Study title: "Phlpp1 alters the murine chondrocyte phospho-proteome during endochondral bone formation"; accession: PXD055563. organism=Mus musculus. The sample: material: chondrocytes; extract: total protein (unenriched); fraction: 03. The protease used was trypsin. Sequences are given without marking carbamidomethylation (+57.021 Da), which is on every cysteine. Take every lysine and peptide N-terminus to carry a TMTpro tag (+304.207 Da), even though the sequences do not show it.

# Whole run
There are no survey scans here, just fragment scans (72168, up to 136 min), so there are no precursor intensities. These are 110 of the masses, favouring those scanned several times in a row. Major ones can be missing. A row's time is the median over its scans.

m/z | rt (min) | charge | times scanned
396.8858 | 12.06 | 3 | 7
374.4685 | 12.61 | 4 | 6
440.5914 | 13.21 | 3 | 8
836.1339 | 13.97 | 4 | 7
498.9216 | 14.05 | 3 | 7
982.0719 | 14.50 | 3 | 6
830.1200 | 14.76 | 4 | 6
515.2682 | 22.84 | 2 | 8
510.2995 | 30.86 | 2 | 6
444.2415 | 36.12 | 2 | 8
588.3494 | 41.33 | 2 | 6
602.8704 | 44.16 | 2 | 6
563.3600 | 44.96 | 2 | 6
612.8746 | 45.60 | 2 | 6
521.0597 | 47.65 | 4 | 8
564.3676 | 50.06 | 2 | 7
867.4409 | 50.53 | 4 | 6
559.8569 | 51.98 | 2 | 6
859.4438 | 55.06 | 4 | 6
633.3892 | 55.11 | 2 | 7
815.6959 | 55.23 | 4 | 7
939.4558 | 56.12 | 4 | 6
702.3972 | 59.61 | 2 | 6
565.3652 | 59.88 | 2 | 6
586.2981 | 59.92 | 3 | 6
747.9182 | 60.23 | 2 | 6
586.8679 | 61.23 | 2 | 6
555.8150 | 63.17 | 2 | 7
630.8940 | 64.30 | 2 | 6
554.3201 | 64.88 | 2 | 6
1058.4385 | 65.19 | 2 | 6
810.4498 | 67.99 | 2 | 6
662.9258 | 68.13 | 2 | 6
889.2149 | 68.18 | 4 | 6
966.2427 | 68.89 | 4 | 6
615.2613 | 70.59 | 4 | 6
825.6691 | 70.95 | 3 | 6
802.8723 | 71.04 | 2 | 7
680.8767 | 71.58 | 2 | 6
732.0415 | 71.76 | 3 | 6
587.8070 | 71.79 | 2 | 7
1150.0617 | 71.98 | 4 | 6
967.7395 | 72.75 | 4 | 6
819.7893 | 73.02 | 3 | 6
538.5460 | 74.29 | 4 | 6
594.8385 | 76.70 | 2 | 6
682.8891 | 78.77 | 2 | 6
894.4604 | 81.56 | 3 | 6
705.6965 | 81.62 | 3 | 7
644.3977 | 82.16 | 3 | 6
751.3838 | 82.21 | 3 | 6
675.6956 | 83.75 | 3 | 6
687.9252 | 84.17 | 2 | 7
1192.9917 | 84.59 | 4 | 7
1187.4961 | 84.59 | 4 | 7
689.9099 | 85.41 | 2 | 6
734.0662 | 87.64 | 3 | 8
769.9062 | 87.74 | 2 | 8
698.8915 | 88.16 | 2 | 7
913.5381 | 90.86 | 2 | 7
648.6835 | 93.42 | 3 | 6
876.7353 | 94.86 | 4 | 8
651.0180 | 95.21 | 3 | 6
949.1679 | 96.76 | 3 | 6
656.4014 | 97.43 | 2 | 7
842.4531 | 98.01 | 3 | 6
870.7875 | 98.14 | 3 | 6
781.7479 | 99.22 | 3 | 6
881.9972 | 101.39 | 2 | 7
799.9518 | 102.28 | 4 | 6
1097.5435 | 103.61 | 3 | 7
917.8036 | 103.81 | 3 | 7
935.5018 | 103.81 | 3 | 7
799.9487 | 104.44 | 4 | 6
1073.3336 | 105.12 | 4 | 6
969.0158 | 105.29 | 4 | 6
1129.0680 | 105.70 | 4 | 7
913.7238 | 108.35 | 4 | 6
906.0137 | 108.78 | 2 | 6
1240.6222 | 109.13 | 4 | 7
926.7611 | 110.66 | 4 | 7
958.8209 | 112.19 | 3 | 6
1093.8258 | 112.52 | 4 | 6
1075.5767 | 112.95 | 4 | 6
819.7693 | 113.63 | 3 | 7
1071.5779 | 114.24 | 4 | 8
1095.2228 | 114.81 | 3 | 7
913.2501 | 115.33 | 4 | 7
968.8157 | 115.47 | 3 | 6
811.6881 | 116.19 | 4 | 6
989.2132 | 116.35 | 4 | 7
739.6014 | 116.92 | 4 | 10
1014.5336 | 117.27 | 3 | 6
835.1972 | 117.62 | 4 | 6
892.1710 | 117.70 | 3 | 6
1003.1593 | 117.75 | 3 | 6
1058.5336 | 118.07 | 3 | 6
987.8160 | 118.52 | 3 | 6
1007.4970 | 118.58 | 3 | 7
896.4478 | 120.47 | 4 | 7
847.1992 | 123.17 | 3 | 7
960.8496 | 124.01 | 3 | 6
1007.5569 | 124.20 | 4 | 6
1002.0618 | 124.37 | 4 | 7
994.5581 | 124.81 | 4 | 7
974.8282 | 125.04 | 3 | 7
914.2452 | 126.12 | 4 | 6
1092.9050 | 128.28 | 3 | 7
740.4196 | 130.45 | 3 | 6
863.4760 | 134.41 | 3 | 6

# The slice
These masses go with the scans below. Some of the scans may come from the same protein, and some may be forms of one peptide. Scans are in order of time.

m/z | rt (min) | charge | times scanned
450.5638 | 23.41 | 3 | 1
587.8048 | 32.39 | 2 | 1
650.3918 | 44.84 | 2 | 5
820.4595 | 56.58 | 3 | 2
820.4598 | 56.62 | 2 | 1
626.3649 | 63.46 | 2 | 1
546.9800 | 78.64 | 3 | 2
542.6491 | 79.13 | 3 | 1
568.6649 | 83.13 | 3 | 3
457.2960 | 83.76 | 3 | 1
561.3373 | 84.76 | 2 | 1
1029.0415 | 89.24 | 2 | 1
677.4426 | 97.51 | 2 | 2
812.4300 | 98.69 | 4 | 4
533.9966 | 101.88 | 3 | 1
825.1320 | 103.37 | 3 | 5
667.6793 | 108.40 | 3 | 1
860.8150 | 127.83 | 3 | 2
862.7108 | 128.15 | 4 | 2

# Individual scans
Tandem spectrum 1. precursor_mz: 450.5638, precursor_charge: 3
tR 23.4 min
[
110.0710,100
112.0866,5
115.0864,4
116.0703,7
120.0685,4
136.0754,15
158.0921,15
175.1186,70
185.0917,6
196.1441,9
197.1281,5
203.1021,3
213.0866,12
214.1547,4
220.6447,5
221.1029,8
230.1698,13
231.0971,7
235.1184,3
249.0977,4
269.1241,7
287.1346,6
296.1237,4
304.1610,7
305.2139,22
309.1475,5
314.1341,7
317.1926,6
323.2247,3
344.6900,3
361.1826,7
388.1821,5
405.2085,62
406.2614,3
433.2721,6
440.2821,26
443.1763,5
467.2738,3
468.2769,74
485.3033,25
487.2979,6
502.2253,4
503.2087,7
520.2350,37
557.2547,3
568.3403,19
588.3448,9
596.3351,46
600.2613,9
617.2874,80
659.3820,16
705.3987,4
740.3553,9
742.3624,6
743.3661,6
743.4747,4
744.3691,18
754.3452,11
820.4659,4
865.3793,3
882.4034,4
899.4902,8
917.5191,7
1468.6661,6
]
Fragment annotation: {"y1": 175.1186, "y2": 304.1610, "y3": 405.2085, "y4": 520.2350, "y5": 617.2874, "y5++": 309.1475, "y6": 754.3452, "y7": 882.4034, "b1": 468.2769, "b2": 596.3351, "y1-NH3": 158.0921, "y2-NH3": 287.1346, "y3-NH3": 388.1821, "y4-H2O": 502.2253, "y4-NH3": 503.2087, "y5-NH3": 600.2613, "y7-NH3": 865.3793, "a1": 440.2821, "a2": 568.3403, "a3": 705.3987, "internal-PD-CO": 185.0917, "internal-TE-CO": 203.1021, "internal-PD": 213.0866, "internal-TE": 231.0971, "internal-HP": 235.1184, "internal-PDT-H2O": 296.1237, "internal-PDT": 314.1341, "internal-PDTE": 443.1763, "imm. H": 110.0710, "imm. R-NH3": 112.0866, "imm. Y": 136.0754, "cleaved tag": 305.2139}
Peptide: YQHPDTER (0.99)

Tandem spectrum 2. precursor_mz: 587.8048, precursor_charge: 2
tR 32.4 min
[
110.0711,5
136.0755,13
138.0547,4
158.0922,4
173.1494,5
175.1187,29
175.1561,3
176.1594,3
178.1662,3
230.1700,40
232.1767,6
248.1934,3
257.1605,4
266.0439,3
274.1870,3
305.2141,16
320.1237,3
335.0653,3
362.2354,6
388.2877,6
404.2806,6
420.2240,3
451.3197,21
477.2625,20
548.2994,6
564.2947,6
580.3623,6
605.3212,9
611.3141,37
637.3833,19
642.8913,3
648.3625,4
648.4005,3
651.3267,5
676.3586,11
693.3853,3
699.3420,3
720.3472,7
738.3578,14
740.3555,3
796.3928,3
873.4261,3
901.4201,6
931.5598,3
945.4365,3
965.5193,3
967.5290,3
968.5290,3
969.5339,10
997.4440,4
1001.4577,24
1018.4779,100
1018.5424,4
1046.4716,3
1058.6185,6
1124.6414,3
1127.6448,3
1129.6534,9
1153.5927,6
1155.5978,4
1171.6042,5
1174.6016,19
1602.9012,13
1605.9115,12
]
Fragment annotation: {"y1": 175.1187, "y2": 274.1870, "y5": 611.3141, "b1": 362.2354, "b3": 564.2947, "b4": 651.3267, "b5": 738.3578, "b6": 901.4201, "y1-NH3": 158.0922, "y2-NH3": 257.1605, "y3-NH3": 420.2240, "b5-H2O": 720.3472, "a6": 873.4261, "precursor": 1174.6016, "imm. Y": 136.0755, "cleaved tag": 305.2141}
Peptide: GSDSSYVR (0.99)

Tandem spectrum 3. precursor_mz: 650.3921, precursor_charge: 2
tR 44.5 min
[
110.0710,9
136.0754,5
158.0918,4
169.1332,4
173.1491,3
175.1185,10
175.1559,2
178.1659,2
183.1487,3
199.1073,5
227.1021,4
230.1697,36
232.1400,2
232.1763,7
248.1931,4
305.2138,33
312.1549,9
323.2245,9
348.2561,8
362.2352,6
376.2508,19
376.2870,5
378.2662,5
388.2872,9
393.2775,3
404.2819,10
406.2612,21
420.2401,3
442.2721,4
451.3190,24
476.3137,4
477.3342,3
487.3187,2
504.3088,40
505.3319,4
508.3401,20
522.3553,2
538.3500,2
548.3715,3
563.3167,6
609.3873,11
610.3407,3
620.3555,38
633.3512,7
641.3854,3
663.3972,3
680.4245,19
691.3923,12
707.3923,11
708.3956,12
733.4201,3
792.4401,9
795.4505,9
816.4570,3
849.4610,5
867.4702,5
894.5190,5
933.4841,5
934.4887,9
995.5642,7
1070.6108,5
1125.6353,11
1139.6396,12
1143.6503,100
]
Fragment annotation: {"y1": 451.3190, "y2": 508.3401, "y3": 609.3873, "y4": 680.4245, "y5": 795.4505, "y6": 894.5190, "b1": 406.2612, "b2": 505.3319, "b3": 620.3555, "b4": 691.3923, "b5": 792.4401, "b6": 849.4610, "y4-NH3": 663.3972, "b2-H2O": 487.3187, "a1": 378.2662, "a2": 477.3342, "precursor-H2O++": 641.3854, "cleaved tag": 305.2138}
Peptide: TVDATGK (0.99)

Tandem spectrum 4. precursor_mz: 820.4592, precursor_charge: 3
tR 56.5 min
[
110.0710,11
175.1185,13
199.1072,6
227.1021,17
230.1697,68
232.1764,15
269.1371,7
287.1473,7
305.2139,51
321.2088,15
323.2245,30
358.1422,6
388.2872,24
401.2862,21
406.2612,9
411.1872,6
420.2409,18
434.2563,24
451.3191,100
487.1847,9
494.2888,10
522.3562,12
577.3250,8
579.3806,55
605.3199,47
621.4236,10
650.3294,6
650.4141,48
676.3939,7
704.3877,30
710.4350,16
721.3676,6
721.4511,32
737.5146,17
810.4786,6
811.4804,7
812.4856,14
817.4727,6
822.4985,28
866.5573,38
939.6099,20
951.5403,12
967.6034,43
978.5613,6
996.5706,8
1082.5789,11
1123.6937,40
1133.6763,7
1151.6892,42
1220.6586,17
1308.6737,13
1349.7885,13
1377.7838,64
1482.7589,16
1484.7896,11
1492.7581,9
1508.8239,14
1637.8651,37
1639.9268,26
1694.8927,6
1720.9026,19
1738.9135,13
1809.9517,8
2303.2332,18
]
Fragment annotation: {"y1": 451.3191, "y2": 579.3806, "y3": 650.4141, "y4": 721.4511, "y5": 822.4985, "y6": 951.5403, "y7": 1082.5789, "y9": 1308.6737, "y11": 1492.7581, "b1": 737.5146, "b2": 866.5573, "b3": 967.6034, "b5": 1151.6892, "b7": 1377.7838, "b8": 1508.8239, "b9": 1637.8651, "b10": 1738.9135, "b11": 1809.9517, "b5-H2O": 1133.6763, "b10-H2O": 1720.9026, "a3": 939.6099, "a5": 1123.6937, "a7": 1349.7885, "internal-TP": 199.1072, "internal-PE": 227.1021, "internal-PEM": 358.1422, "internal-PSPE": 411.1872, "internal-PEME": 487.1847, "cleaved tag": 305.2139}
Peptide: KETPSPEMETAAQK (0.99)

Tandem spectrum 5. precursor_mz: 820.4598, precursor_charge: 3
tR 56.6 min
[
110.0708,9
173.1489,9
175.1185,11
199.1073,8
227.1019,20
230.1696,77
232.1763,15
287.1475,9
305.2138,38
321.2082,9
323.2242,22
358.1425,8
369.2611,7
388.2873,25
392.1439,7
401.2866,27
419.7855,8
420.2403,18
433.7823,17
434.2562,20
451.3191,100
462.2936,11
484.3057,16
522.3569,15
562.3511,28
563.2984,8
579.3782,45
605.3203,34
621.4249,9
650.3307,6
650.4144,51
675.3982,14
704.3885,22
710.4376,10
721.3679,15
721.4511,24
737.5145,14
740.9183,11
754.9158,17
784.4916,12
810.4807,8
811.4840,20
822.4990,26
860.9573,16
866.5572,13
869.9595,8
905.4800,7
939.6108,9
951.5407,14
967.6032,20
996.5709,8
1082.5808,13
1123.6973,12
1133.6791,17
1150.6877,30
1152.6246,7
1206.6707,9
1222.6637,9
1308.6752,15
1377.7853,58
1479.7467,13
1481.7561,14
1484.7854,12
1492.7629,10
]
Same precursor as scan 4 and at about the same time. Shared peaks include that scan's y2, y3, y4, y5, y6, y7, y9 and y11.
Fragment annotation: {"y1": 451.3191, "y2": 579.3782, "y3": 650.4144, "y4": 721.4511, "y5": 822.4990, "y6": 951.5407, "y7": 1082.5808, "y9": 1308.6752, "y11": 1492.7629, "b1": 737.5145, "b1++": 369.2611, "b2": 866.5572, "b2++": 433.7823, "b3": 967.6032, "b3++": 484.3057, "b7": 1377.7853, "b8++": 754.9158, "b10++": 869.9595, "b11++": 905.4800, "y2-NH3": 562.3511, "b5-H2O": 1133.6791, "b10-H2O++": 860.9573, "a3": 939.6108, "internal-TP": 199.1073, "internal-PE": 227.1019, "internal-PEM": 358.1425, "cleaved tag": 305.2138}
Peptide: KETPSPEMETAAQK (0.99)

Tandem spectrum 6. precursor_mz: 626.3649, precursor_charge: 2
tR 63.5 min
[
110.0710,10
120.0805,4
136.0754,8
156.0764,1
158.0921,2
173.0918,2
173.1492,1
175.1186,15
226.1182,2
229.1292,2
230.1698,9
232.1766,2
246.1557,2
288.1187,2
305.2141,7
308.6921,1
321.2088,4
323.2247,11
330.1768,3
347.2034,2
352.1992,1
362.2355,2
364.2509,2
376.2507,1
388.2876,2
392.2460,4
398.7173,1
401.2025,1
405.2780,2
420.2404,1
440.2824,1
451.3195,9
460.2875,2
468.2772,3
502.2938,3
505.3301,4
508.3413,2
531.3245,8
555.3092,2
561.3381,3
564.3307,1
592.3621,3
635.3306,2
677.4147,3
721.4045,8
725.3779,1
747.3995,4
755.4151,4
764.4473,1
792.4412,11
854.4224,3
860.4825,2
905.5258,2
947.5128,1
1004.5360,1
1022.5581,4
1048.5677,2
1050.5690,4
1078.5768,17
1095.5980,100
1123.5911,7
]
Fragment annotation: {"y1": 175.1186, "y2": 246.1557, "y3": 347.2034, "y4": 460.2875, "y5": 531.3245, "y7": 747.3995, "y8": 860.4825, "b1": 392.2460, "b2": 505.3301, "b3": 592.3621, "b4": 721.4045, "b5": 792.4412, "b6": 905.5258, "y1-NH3": 158.0921, "y2-NH3": 229.1292, "y3-NH3": 330.1768, "a1": 364.2509, "a5": 764.4473, "internal-SEA": 288.1187, "internal-LSEA": 401.2025, "cleaved tag": 305.2141}
Peptide: SLSEAITAR (0.99)

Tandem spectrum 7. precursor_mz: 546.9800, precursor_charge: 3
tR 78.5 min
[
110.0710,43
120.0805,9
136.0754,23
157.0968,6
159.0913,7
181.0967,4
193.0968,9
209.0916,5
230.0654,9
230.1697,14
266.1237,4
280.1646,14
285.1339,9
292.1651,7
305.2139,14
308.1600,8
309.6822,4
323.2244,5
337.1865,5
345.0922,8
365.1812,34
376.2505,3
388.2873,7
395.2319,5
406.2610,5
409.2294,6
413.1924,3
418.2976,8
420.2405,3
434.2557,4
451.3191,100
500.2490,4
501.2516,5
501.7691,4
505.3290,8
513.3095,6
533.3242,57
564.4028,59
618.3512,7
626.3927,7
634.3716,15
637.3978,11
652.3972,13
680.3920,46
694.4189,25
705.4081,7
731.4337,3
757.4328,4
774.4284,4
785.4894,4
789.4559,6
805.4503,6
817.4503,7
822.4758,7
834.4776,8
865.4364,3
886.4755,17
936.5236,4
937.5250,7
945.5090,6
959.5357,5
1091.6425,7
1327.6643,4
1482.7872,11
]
Fragment annotation: {"y1": 451.3191, "y2": 637.3978, "y3": 694.4189, "y4": 822.4758, "y5": 959.5357, "b1": 418.2976, "b2": 533.3242, "b3": 680.3920, "b4": 817.4503, "b4++": 409.2294, "b5": 945.5090, "b6++": 501.7691, "y4-NH3": 805.4503, "a2": 505.3290, "a3": 652.3972, "a4": 789.4559, "internal-HQ": 266.1237, "internal-FH": 285.1339, "internal-FHQ": 413.1924, "imm. H": 110.0710, "imm. F": 120.0805, "imm. W": 159.0913, "cleaved tag": 305.2139}
Peptide: LDFHQGWK (0.99)

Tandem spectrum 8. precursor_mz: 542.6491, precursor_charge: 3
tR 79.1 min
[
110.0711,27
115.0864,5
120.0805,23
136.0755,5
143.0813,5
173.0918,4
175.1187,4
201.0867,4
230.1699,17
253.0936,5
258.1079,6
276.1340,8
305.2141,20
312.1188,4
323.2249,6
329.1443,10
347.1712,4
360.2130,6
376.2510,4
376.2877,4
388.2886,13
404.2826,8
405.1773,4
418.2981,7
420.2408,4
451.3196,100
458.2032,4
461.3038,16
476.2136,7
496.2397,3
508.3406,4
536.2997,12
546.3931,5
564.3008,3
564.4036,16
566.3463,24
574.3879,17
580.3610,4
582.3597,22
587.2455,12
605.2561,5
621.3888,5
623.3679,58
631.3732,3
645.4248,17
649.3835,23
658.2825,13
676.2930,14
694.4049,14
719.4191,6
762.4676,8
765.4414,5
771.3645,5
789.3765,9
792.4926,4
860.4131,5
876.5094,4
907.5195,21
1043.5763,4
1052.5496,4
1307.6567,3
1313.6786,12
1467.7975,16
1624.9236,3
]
Fragment annotation: {"y1": 451.3196, "y2": 582.3597, "y3": 719.4191, "y3++": 360.2130, "y6": 1052.5496, "b1": 404.2826, "b2": 461.3038, "b3": 574.3879, "b4": 645.4248, "b5": 792.4926, "b6": 907.5195, "a1": 376.2877, "a3": 546.3931, "imm. H": 110.0711, "imm. F": 120.0805, "cleaved tag": 305.2141}
Peptide: VGIAFDHMK (0.99)

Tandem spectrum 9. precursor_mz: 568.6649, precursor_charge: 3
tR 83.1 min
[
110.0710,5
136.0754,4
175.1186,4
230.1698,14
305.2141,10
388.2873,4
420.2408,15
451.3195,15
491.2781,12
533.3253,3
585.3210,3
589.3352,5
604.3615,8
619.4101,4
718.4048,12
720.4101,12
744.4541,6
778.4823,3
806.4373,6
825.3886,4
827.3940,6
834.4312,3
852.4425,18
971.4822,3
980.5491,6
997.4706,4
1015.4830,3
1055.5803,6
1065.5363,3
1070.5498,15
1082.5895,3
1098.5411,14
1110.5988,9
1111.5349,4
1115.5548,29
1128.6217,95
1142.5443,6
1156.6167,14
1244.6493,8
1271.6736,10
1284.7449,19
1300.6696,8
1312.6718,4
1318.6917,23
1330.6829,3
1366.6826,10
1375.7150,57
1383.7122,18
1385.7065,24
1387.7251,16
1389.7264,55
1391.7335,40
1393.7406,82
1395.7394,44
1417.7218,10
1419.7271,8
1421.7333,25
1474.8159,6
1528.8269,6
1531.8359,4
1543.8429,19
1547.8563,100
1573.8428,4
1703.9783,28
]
Fragment annotation: {"y1": 451.3195, "y9": 1284.7449, "b1": 420.2408, "b2": 491.2781, "b3": 604.3615, "b4": 718.4048, "precursor": 1703.9783, "cleaved tag": 305.2141}
Peptide: DALNIETAVK and a sodium ion in place of a proton (+21.982 Da), position not fixed by the fragments (0.35) / something else (0.65)

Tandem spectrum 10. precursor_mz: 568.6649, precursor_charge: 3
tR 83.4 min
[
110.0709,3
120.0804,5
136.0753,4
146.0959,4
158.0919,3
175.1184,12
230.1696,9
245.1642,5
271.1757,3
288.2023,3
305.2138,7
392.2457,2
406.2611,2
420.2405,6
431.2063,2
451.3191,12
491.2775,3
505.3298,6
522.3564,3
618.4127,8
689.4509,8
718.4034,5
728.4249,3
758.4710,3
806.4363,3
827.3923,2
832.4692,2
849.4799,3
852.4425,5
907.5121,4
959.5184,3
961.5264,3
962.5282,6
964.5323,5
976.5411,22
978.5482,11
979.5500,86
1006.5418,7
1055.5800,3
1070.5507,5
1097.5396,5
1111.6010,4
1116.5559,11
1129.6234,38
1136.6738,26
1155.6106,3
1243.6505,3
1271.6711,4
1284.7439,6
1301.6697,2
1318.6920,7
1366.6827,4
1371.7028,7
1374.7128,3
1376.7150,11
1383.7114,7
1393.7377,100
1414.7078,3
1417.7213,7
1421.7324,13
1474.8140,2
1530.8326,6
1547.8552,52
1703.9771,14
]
Fragment annotation: none
Peptide: no peptide assigned

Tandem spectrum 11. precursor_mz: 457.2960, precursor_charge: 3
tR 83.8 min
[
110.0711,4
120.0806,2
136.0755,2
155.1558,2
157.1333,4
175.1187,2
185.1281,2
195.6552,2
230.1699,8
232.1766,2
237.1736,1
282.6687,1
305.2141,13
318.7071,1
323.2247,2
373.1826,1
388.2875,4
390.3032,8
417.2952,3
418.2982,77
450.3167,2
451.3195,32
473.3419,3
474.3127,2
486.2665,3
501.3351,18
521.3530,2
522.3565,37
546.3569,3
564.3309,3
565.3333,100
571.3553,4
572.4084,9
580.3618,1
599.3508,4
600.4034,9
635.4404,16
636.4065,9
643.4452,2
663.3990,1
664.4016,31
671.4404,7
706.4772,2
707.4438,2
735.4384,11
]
Fragment annotation: {"y1": 451.3195, "y2": 522.3565, "y3": 635.4404, "y4": 706.4772, "b1": 418.2982, "b2": 565.3333, "b3": 664.4016, "b4": 735.4384, "b2-CH4SO": 501.3351, "b3-CH4SO": 600.4034, "b4-CH4SO": 671.4404, "a1": 390.3032, "a3": 636.4065, "a4": 707.4438, "internal-AL-CO": 157.1333, "internal-AL": 185.1281, "cleaved tag": 305.2141}
Peptide: LM[Oxidation]VALAK (0.99)

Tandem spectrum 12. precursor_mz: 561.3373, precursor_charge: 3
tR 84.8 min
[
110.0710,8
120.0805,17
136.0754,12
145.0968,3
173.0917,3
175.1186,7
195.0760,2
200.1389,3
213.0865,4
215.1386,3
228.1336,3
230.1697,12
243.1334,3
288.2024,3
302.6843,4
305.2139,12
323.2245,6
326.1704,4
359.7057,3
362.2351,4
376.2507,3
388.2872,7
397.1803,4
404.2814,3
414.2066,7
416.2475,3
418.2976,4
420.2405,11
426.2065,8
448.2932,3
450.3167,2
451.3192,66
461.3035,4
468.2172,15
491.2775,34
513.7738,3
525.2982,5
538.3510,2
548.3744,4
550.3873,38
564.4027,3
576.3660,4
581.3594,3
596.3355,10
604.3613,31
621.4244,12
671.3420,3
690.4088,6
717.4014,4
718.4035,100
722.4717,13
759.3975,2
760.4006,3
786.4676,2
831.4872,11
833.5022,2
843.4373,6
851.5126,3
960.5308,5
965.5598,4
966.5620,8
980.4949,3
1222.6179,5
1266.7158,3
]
Fragment annotation: {"y1": 451.3192, "y2": 550.3873, "y3": 621.4244, "y4": 722.4717, "y5": 851.5126, "b1": 420.2405, "b2": 491.2775, "b3": 604.3613, "b4": 718.4035, "b5": 831.4872, "b6": 960.5308, "y5-H2O": 833.5022, "a3": 576.3660, "a4": 690.4088, "internal-TA-CO": 145.0968, "internal-TA": 173.0917, "internal-LN-CO": 200.1389, "internal-IE-CO": 215.1386, "internal-LN": 228.1336, "internal-IE": 243.1334, "cleaved tag": 305.2139}
Peptide: DALNIETAVK (0.99)

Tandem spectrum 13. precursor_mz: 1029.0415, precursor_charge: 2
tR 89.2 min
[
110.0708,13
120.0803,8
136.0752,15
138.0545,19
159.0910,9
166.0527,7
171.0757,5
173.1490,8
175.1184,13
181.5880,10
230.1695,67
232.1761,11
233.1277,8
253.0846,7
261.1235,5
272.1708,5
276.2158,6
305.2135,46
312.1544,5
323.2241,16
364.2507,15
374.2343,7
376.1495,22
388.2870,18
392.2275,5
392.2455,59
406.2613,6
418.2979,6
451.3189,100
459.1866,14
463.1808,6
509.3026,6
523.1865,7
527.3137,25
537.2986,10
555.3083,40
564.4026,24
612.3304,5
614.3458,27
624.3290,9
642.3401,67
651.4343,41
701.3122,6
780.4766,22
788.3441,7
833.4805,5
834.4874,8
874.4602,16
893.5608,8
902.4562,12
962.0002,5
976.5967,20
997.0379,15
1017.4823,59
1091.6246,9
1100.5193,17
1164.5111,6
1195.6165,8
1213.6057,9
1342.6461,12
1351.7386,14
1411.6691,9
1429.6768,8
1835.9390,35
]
Fragment annotation: {"y1": 451.3189, "y2": 564.4026, "y3": 651.4343, "y4": 780.4766, "y5": 893.5608, "b1": 392.2455, "b2": 555.3083, "b3": 642.3401, "b5": 902.4562, "b6": 1017.4823, "b7": 1164.5111, "y6-CH4SO": 976.5967, "y7-CH4SO": 1091.6246, "y9-CH4SO": 1351.7386, "b2-H2O": 537.2986, "b3-H2O": 624.3290, "b7-CH4SO": 1100.5193, "b8-CH4SO": 1213.6057, "b9-CH4SO": 1342.6461, "b10-CH4SO": 1429.6768, "a1": 364.2507, "a2": 527.3137, "a3": 614.3458, "a5": 874.4602, "precursor-CH4SO++": 997.0379, "internal-PY-CO": 233.1277, "internal-PY": 261.1235, "internal-PYD": 376.1495, "internal-SPYD": 463.1808, "internal-PYDM[Oxidation]": 523.1865, "imm. Y": 136.0752, "cleaved tag": 305.2135}
Peptide: SYSPYDM[Oxidation]LESIK (0.99)

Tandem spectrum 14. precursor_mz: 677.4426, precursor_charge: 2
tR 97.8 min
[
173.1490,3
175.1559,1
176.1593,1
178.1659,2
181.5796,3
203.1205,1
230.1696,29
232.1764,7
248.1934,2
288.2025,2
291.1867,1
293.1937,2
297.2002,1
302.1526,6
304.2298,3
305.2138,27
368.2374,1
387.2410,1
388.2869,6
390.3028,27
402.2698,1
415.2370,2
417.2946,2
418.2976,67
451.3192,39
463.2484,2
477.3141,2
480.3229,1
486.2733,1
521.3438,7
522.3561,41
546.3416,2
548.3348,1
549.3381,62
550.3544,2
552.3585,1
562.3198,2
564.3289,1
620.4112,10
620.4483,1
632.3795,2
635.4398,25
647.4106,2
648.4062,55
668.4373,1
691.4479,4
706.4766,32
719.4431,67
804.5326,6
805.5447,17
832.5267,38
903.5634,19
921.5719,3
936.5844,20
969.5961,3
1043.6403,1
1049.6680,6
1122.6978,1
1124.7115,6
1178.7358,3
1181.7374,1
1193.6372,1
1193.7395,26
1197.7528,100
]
Relative to scan 11, this peptide measures about 16.00 Da lighter. Shared peaks include scan 11's b1, y1, y2, y3 and y4. Shifted by that mass: scan 11's b2 to 549.3381, b3 to 648.4062, b4 to 719.4431.
Fragment annotation: {"y1": 451.3192, "y2": 522.3561, "y3": 635.4398, "y4": 706.4766, "y5": 805.5447, "y6": 936.5844, "b1": 418.2976, "b2": 549.3381, "b3": 648.4062, "b4": 719.4431, "b5": 832.5267, "b6": 903.5634, "a1": 390.3028, "a2": 521.3438, "a3": 620.4112, "a4": 691.4479, "a5": 804.5326, "precursor-H2O++": 668.4373, "internal-MVA": 302.1526, "internal-MVAL": 415.2370, "cleaved tag": 305.2138}
Peptide: LMVALAK (0.99)

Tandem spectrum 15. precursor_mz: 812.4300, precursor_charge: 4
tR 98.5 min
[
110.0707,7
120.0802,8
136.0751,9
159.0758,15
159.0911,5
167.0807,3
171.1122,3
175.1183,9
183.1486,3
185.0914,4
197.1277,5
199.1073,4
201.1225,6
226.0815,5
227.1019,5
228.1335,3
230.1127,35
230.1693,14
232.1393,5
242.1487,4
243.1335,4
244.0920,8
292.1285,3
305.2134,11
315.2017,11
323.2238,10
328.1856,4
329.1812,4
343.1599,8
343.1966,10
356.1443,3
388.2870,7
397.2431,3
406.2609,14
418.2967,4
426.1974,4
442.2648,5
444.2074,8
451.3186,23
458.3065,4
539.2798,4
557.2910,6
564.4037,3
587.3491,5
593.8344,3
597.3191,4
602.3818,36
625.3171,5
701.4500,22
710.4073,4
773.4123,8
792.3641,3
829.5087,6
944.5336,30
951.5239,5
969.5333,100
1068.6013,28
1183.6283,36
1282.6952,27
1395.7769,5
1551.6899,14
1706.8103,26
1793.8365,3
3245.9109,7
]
Fragment annotation: {"y1": 451.3186, "y13": 1706.8103, "b1": 406.2609, "b3": 602.3818, "b4": 701.4500, "b5": 829.5087, "b6": 944.5336, "y6-H2O++": 539.2798, "internal-LGA": 242.1487, "internal-VQD": 343.1599, "internal-PEE": 356.1443, "cleaved tag": 305.2134}
Peptide: TPVVQDLELGALPEEAAGGDEDREK (0.90)

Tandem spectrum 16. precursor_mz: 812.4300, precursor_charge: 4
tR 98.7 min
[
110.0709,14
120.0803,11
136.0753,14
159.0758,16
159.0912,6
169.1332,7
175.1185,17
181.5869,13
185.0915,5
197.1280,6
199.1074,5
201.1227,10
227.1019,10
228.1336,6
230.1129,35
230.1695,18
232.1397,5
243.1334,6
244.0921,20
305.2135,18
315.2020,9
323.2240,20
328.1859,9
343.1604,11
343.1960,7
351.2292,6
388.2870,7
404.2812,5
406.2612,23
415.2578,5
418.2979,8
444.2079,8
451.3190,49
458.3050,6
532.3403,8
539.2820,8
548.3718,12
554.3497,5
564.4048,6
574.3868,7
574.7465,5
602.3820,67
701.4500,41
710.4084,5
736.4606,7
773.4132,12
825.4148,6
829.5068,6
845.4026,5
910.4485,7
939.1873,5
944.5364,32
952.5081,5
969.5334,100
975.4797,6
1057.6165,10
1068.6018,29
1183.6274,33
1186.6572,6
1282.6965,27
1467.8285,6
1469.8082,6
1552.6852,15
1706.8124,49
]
Same precursor as scan 15 and at about the same time. Shared peaks include scan 15's b1, b3, b4, b5, b6, y1 and y13.
Fragment annotation: {"y1": 451.3190, "y3": 736.4606, "y13": 1706.8124, "y14++": 910.4485, "b1": 406.2612, "b3": 602.3820, "b4": 701.4500, "b5": 829.5068, "b6": 944.5364, "b7": 1057.6165, "b8": 1186.6572, "y6-H2O++": 539.2820, "y13-NH3++": 845.4026, "a3": 574.3868, "internal-VQD": 343.1604, "cleaved tag": 305.2135}
Peptide: TPVVQDLELGALPEEAAGGDEDREK (0.90)

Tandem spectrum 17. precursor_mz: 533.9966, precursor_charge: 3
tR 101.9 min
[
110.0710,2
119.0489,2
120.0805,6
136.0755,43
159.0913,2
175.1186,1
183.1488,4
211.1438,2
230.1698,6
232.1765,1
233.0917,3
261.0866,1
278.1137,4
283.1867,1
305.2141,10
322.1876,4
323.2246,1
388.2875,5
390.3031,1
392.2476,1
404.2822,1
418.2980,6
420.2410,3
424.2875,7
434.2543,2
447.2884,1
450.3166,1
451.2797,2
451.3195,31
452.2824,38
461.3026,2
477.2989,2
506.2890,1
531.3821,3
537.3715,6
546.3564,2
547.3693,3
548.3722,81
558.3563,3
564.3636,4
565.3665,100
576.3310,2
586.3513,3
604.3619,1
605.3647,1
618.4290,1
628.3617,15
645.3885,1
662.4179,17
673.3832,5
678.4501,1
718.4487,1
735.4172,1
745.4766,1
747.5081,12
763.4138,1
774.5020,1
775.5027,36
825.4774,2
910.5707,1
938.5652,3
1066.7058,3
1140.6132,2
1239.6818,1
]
Fragment annotation: {"y1": 451.3195, "y2": 548.3722, "y4": 825.4774, "b1": 452.2824, "b2": 565.3665, "b3": 662.4179, "b4": 775.5027, "b5": 938.5652, "y3-NH3": 645.3885, "a1": 424.2875, "a2": 537.3715, "a4": 747.5081, "a5": 910.5707, "internal-LP-CO": 183.1488, "internal-LP": 211.1438, "internal-YN": 278.1137, "imm. F": 120.0805, "imm. Y": 136.0755, "cleaved tag": 305.2141}
Peptide: FLPIYNPK (0.99)

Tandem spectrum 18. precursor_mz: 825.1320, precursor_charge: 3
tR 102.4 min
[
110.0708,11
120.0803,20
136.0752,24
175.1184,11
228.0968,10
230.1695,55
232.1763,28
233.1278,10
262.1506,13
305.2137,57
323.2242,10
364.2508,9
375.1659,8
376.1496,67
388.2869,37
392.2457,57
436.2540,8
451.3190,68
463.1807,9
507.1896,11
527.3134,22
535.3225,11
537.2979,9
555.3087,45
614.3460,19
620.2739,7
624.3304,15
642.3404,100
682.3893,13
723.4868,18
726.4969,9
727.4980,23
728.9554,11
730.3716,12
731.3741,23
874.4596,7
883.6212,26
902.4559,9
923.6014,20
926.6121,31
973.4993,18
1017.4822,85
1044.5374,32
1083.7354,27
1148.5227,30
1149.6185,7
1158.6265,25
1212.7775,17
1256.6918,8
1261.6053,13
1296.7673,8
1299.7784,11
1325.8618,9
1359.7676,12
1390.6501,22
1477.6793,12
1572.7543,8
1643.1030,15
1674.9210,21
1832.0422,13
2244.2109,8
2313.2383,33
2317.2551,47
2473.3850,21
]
Against scan 13, this peptide measures about 416.31 Da heavier. Shared peaks include scan 13's b1, b2, b3, b5, b6 and y1.
Fragment annotation: {"y1": 451.3190, "y2": 883.6212, "y4": 1083.7354, "y5": 1212.7775, "y6": 1325.8618, "y7++": 728.9554, "y10": 1832.0422, "b1": 392.2457, "b2": 555.3087, "b3": 642.3404, "b5": 902.4559, "b6": 1017.4822, "b7": 1148.5227, "b8": 1261.6053, "b9": 1390.6501, "b10": 1477.6793, "b2-H2O": 537.2979, "b3-H2O": 624.3304, "b11-H2O": 1572.7543, "a1": 364.2508, "a2": 527.3134, "a3": 614.3460, "a5": 874.4596, "precursor": 2473.3850, "internal-PYD": 376.1496, "internal-SPYD": 463.1807, "internal-PYDM": 507.1896, "internal-PYDML": 620.2739, "imm. Y": 136.0752, "cleaved tag": 305.2137}
Peptide: SYSPYDMLESIKK (0.99)

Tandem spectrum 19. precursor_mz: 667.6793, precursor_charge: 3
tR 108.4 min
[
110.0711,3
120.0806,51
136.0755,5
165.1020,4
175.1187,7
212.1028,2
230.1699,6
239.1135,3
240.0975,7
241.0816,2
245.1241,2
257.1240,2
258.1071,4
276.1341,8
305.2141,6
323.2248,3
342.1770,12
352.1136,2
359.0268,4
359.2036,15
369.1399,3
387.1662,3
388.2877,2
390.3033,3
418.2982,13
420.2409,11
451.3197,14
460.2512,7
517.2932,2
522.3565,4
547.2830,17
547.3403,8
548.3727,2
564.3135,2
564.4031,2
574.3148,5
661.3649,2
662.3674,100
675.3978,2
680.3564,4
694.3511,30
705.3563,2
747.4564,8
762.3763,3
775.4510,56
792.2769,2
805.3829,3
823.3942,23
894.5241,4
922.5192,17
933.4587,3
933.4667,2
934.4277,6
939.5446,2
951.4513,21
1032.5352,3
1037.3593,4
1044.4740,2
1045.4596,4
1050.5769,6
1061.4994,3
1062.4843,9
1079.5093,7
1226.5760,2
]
Fragment annotation: {"y1": 175.1187, "y3": 359.2036, "y4": 460.2512, "y5": 547.2830, "y6": 694.3511, "y7": 823.3942, "y8": 951.4513, "y9": 1079.5093, "y10": 1226.5760, "b1": 418.2982, "b2": 547.3403, "b3": 662.3674, "b4": 775.4510, "b5": 922.5192, "b6": 1050.5769, "y2-NH3": 245.1241, "y3-NH3": 342.1770, "y7-H2O": 805.3829, "y8-NH3": 934.4277, "y9-H2O": 1061.4994, "y9-NH3": 1062.4843, "a1": 390.3033, "a4": 747.4564, "a5": 894.5241, "internal-QE-H2O": 240.0975, "internal-QQ": 257.1240, "internal-QE": 258.1071, "internal-FQ": 276.1341, "imm. F": 120.0806, "cleaved tag": 305.2141}
Peptide: LEDIFQQEFSTPSR (0.99)

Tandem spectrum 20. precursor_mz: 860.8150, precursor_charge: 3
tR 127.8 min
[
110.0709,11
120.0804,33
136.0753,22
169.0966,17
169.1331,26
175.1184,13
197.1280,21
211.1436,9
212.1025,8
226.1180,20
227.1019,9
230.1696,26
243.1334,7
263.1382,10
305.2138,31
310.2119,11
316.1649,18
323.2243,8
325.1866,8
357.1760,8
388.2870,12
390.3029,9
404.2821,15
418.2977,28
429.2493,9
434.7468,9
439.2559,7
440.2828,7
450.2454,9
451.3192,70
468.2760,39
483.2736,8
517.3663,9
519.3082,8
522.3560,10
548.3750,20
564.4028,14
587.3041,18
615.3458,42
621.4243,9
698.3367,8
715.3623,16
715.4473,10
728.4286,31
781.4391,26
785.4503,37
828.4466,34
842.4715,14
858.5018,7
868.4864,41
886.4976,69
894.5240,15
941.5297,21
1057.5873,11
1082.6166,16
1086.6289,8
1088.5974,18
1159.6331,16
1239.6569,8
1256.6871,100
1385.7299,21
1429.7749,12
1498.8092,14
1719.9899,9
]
Fragment annotation: {"y1": 175.1184, "y4": 450.2454, "y5": 587.3041, "y6": 715.3623, "y7": 828.4466, "y8": 941.5297, "y9": 1088.5974, "y10": 1159.6331, "y11": 1256.6871, "y12": 1385.7299, "y13": 1498.8092, "b1": 468.2760, "b2": 615.3458, "b3": 728.4286, "b4": 785.4503, "b5": 886.4976, "b7": 1082.6166, "y6-NH3": 698.3367, "y11-NH3": 1239.6569, "b5-H2O": 868.4864, "b16-NH3++": 1057.5873, "a1": 440.2828, "a5": 858.5018, "internal-PA": 169.0966, "internal-PV-CO": 169.1331, "internal-PV": 197.1280, "internal-EP": 227.1019, "internal-LE": 243.1334, "internal-PVL": 310.2119, "internal-PAF": 316.1649, "internal-PAFI": 429.2493, "internal-PVLE": 439.2559, "imm. H": 110.0709, "imm. F": 120.0804, "imm. Y": 136.0753, "cleaved tag": 305.2138}
Peptide: YFLGTPVLEPAFIIQHFAGR (0.99)

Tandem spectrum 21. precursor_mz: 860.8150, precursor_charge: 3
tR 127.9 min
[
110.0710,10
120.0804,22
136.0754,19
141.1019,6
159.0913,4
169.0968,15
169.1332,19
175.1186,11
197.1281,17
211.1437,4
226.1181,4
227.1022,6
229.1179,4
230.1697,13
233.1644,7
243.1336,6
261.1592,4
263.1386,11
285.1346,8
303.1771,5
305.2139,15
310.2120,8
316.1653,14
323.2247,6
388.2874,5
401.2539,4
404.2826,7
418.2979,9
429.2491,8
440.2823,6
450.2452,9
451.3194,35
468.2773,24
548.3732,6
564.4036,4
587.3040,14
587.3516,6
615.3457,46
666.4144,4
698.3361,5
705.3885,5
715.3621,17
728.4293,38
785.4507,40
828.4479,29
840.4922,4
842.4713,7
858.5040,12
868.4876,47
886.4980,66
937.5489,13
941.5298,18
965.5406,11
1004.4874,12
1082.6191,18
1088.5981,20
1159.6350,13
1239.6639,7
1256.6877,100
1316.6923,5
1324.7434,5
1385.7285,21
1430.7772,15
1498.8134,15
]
The same precursor as scan 20 and at about the same time. Recurring here: that scan's y6, y7, y8, y9, y10, y11, y12 and y13.
Fragment annotation: {"y1": 175.1186, "y3": 303.1771, "y4": 450.2452, "y5": 587.3040, "y6": 715.3621, "y7": 828.4479, "y8": 941.5298, "y9": 1088.5981, "y10": 1159.6350, "y11": 1256.6877, "y12": 1385.7285, "y13": 1498.8134, "b1": 468.2773, "b2": 615.3457, "b3": 728.4293, "b4": 785.4507, "b5": 886.4980, "b7": 1082.6191, "b9": 1324.7434, "y6-NH3": 698.3361, "y11-NH3": 1239.6639, "b5-H2O": 868.4876, "b6-H2O": 965.5406, "a1": 440.2823, "a2": 587.3516, "a5": 858.5040, "internal-PA-CO": 141.1019, "internal-PA": 169.0968, "internal-PV-CO": 169.1332, "internal-PV": 197.1281, "internal-EP": 227.1022, "internal-FL-CO": 233.1644, "internal-LE": 243.1336, "internal-FL": 261.1592, "internal-HF": 285.1346, "internal-PVL": 310.2120, "internal-PAF": 316.1653, "internal-PAFI": 429.2491, "imm. H": 110.0710, "imm. F": 120.0804, "imm. Y": 136.0754, "cleaved tag": 305.2139}
Peptide: YFLGTPVLEPAFIIQHFAGR (0.99)

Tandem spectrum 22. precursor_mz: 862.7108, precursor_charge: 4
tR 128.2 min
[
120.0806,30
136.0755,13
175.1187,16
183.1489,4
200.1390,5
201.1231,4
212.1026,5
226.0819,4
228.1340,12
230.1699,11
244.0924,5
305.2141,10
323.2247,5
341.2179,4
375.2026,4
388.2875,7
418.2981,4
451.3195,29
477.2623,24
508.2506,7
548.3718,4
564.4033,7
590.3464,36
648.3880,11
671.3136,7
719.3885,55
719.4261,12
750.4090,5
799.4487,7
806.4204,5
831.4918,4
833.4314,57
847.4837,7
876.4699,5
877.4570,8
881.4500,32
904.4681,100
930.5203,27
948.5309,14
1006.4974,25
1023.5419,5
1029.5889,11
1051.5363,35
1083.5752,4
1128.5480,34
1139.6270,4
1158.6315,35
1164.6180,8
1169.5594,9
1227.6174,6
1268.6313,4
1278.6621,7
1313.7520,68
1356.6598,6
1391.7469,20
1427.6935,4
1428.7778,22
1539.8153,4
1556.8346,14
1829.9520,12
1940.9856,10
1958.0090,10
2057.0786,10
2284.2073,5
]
Fragment annotation: {"y1": 175.1187, "y4": 508.2506, "y5": 671.3136, "y7": 881.4500, "y8": 1313.7520, "y9": 1428.7778, "y10": 1556.8346, "y12": 1829.9520, "y13": 1958.0090, "y14": 2057.0786, "y16": 2284.2073, "b2": 477.2623, "b3": 590.3464, "b4": 719.3885, "b5": 833.4314, "b6": 904.4681, "b7": 1051.5363, "b8": 1164.6180, "b9": 1278.6621, "b10": 1391.7469, "y10-NH3": 1539.8153, "y13-NH3": 1940.9856, "a6": 876.4699, "a7": 1023.5419, "internal-LN-CO": 200.1390, "internal-EN-H2O": 226.0819, "internal-LN": 228.1340, "internal-EN": 244.0924, "internal-LNL": 341.2179, "internal-FLN": 375.2026, "imm. F": 120.0806, "imm. Y": 136.0755, "cleaved tag": 305.2141}
Peptide: GDLENAFLNLVQCIQN[Deamidated]KPLYFADR (0.99)

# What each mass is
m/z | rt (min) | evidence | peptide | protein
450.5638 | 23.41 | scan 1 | YQHPDTER | Myo9b
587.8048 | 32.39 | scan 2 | GSDSSYVR | Myo9b
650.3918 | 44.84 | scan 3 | TVDATGK | Prpf3
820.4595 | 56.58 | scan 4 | KETPSPEMETAAQK | Myo9b
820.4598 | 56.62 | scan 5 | KETPSPEMETAAQK | Myo9b
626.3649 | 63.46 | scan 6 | SLSEAITAR | Myo9b
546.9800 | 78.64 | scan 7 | LDFHQGWK | Senp3
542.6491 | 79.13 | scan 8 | VGIAFDHMK | Elac2
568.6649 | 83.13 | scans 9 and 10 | DALNIETAVK + a sodium ion in place of a proton (+21.982 Da) (site open) (only a guess) | Anxa2, if the peptide is right
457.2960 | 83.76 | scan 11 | LM[Oxidation]VALAK | Anxa2
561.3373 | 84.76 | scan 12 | DALNIETAVK | Anxa2
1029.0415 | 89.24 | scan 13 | SYSPYDM[Oxidation]LESIK | Anxa2
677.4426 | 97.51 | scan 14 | LMVALAK | Anxa2
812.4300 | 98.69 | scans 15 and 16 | TPVVQDLELGALPEEAAGGDEDREK | a variant or close relative of Myo9b
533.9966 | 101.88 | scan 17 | FLPIYNPK | Myo9b (or a close relative)
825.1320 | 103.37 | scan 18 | SYSPYDMLESIKK | Anxa2
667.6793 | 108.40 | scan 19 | LEDIFQQEFSTPSR | Senp3
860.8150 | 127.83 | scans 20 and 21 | YFLGTPVLEPAFIIQHFAGR | Myo9b
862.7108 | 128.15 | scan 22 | GDLENAFLNLVQCIQN[Deamidated]KPLYFADR | Anxa2

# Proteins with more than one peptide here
- Scans 1, 2, 4, 5, 6, 15, 16, 17, 20 and 21: 7 peptides of Unconventional myosin-IXb (Myo9b, Q9QY06) or of its close relatives.
- Scans 7 and 19: 2 peptides of Sentrin-specific protease 3 (Senp3, Q9EP97). These scans cover residues 337-350 and 503-510 of its 568 residues.
- Scans 11, 12, 13, 14, 18 and 22: 5 peptides of Annexin A2 (Anxa2, P07356). These scans cover residues 38-47, 170-176, 234-246 and 250-273 of its 339 residues. Scan 9 may belong here too.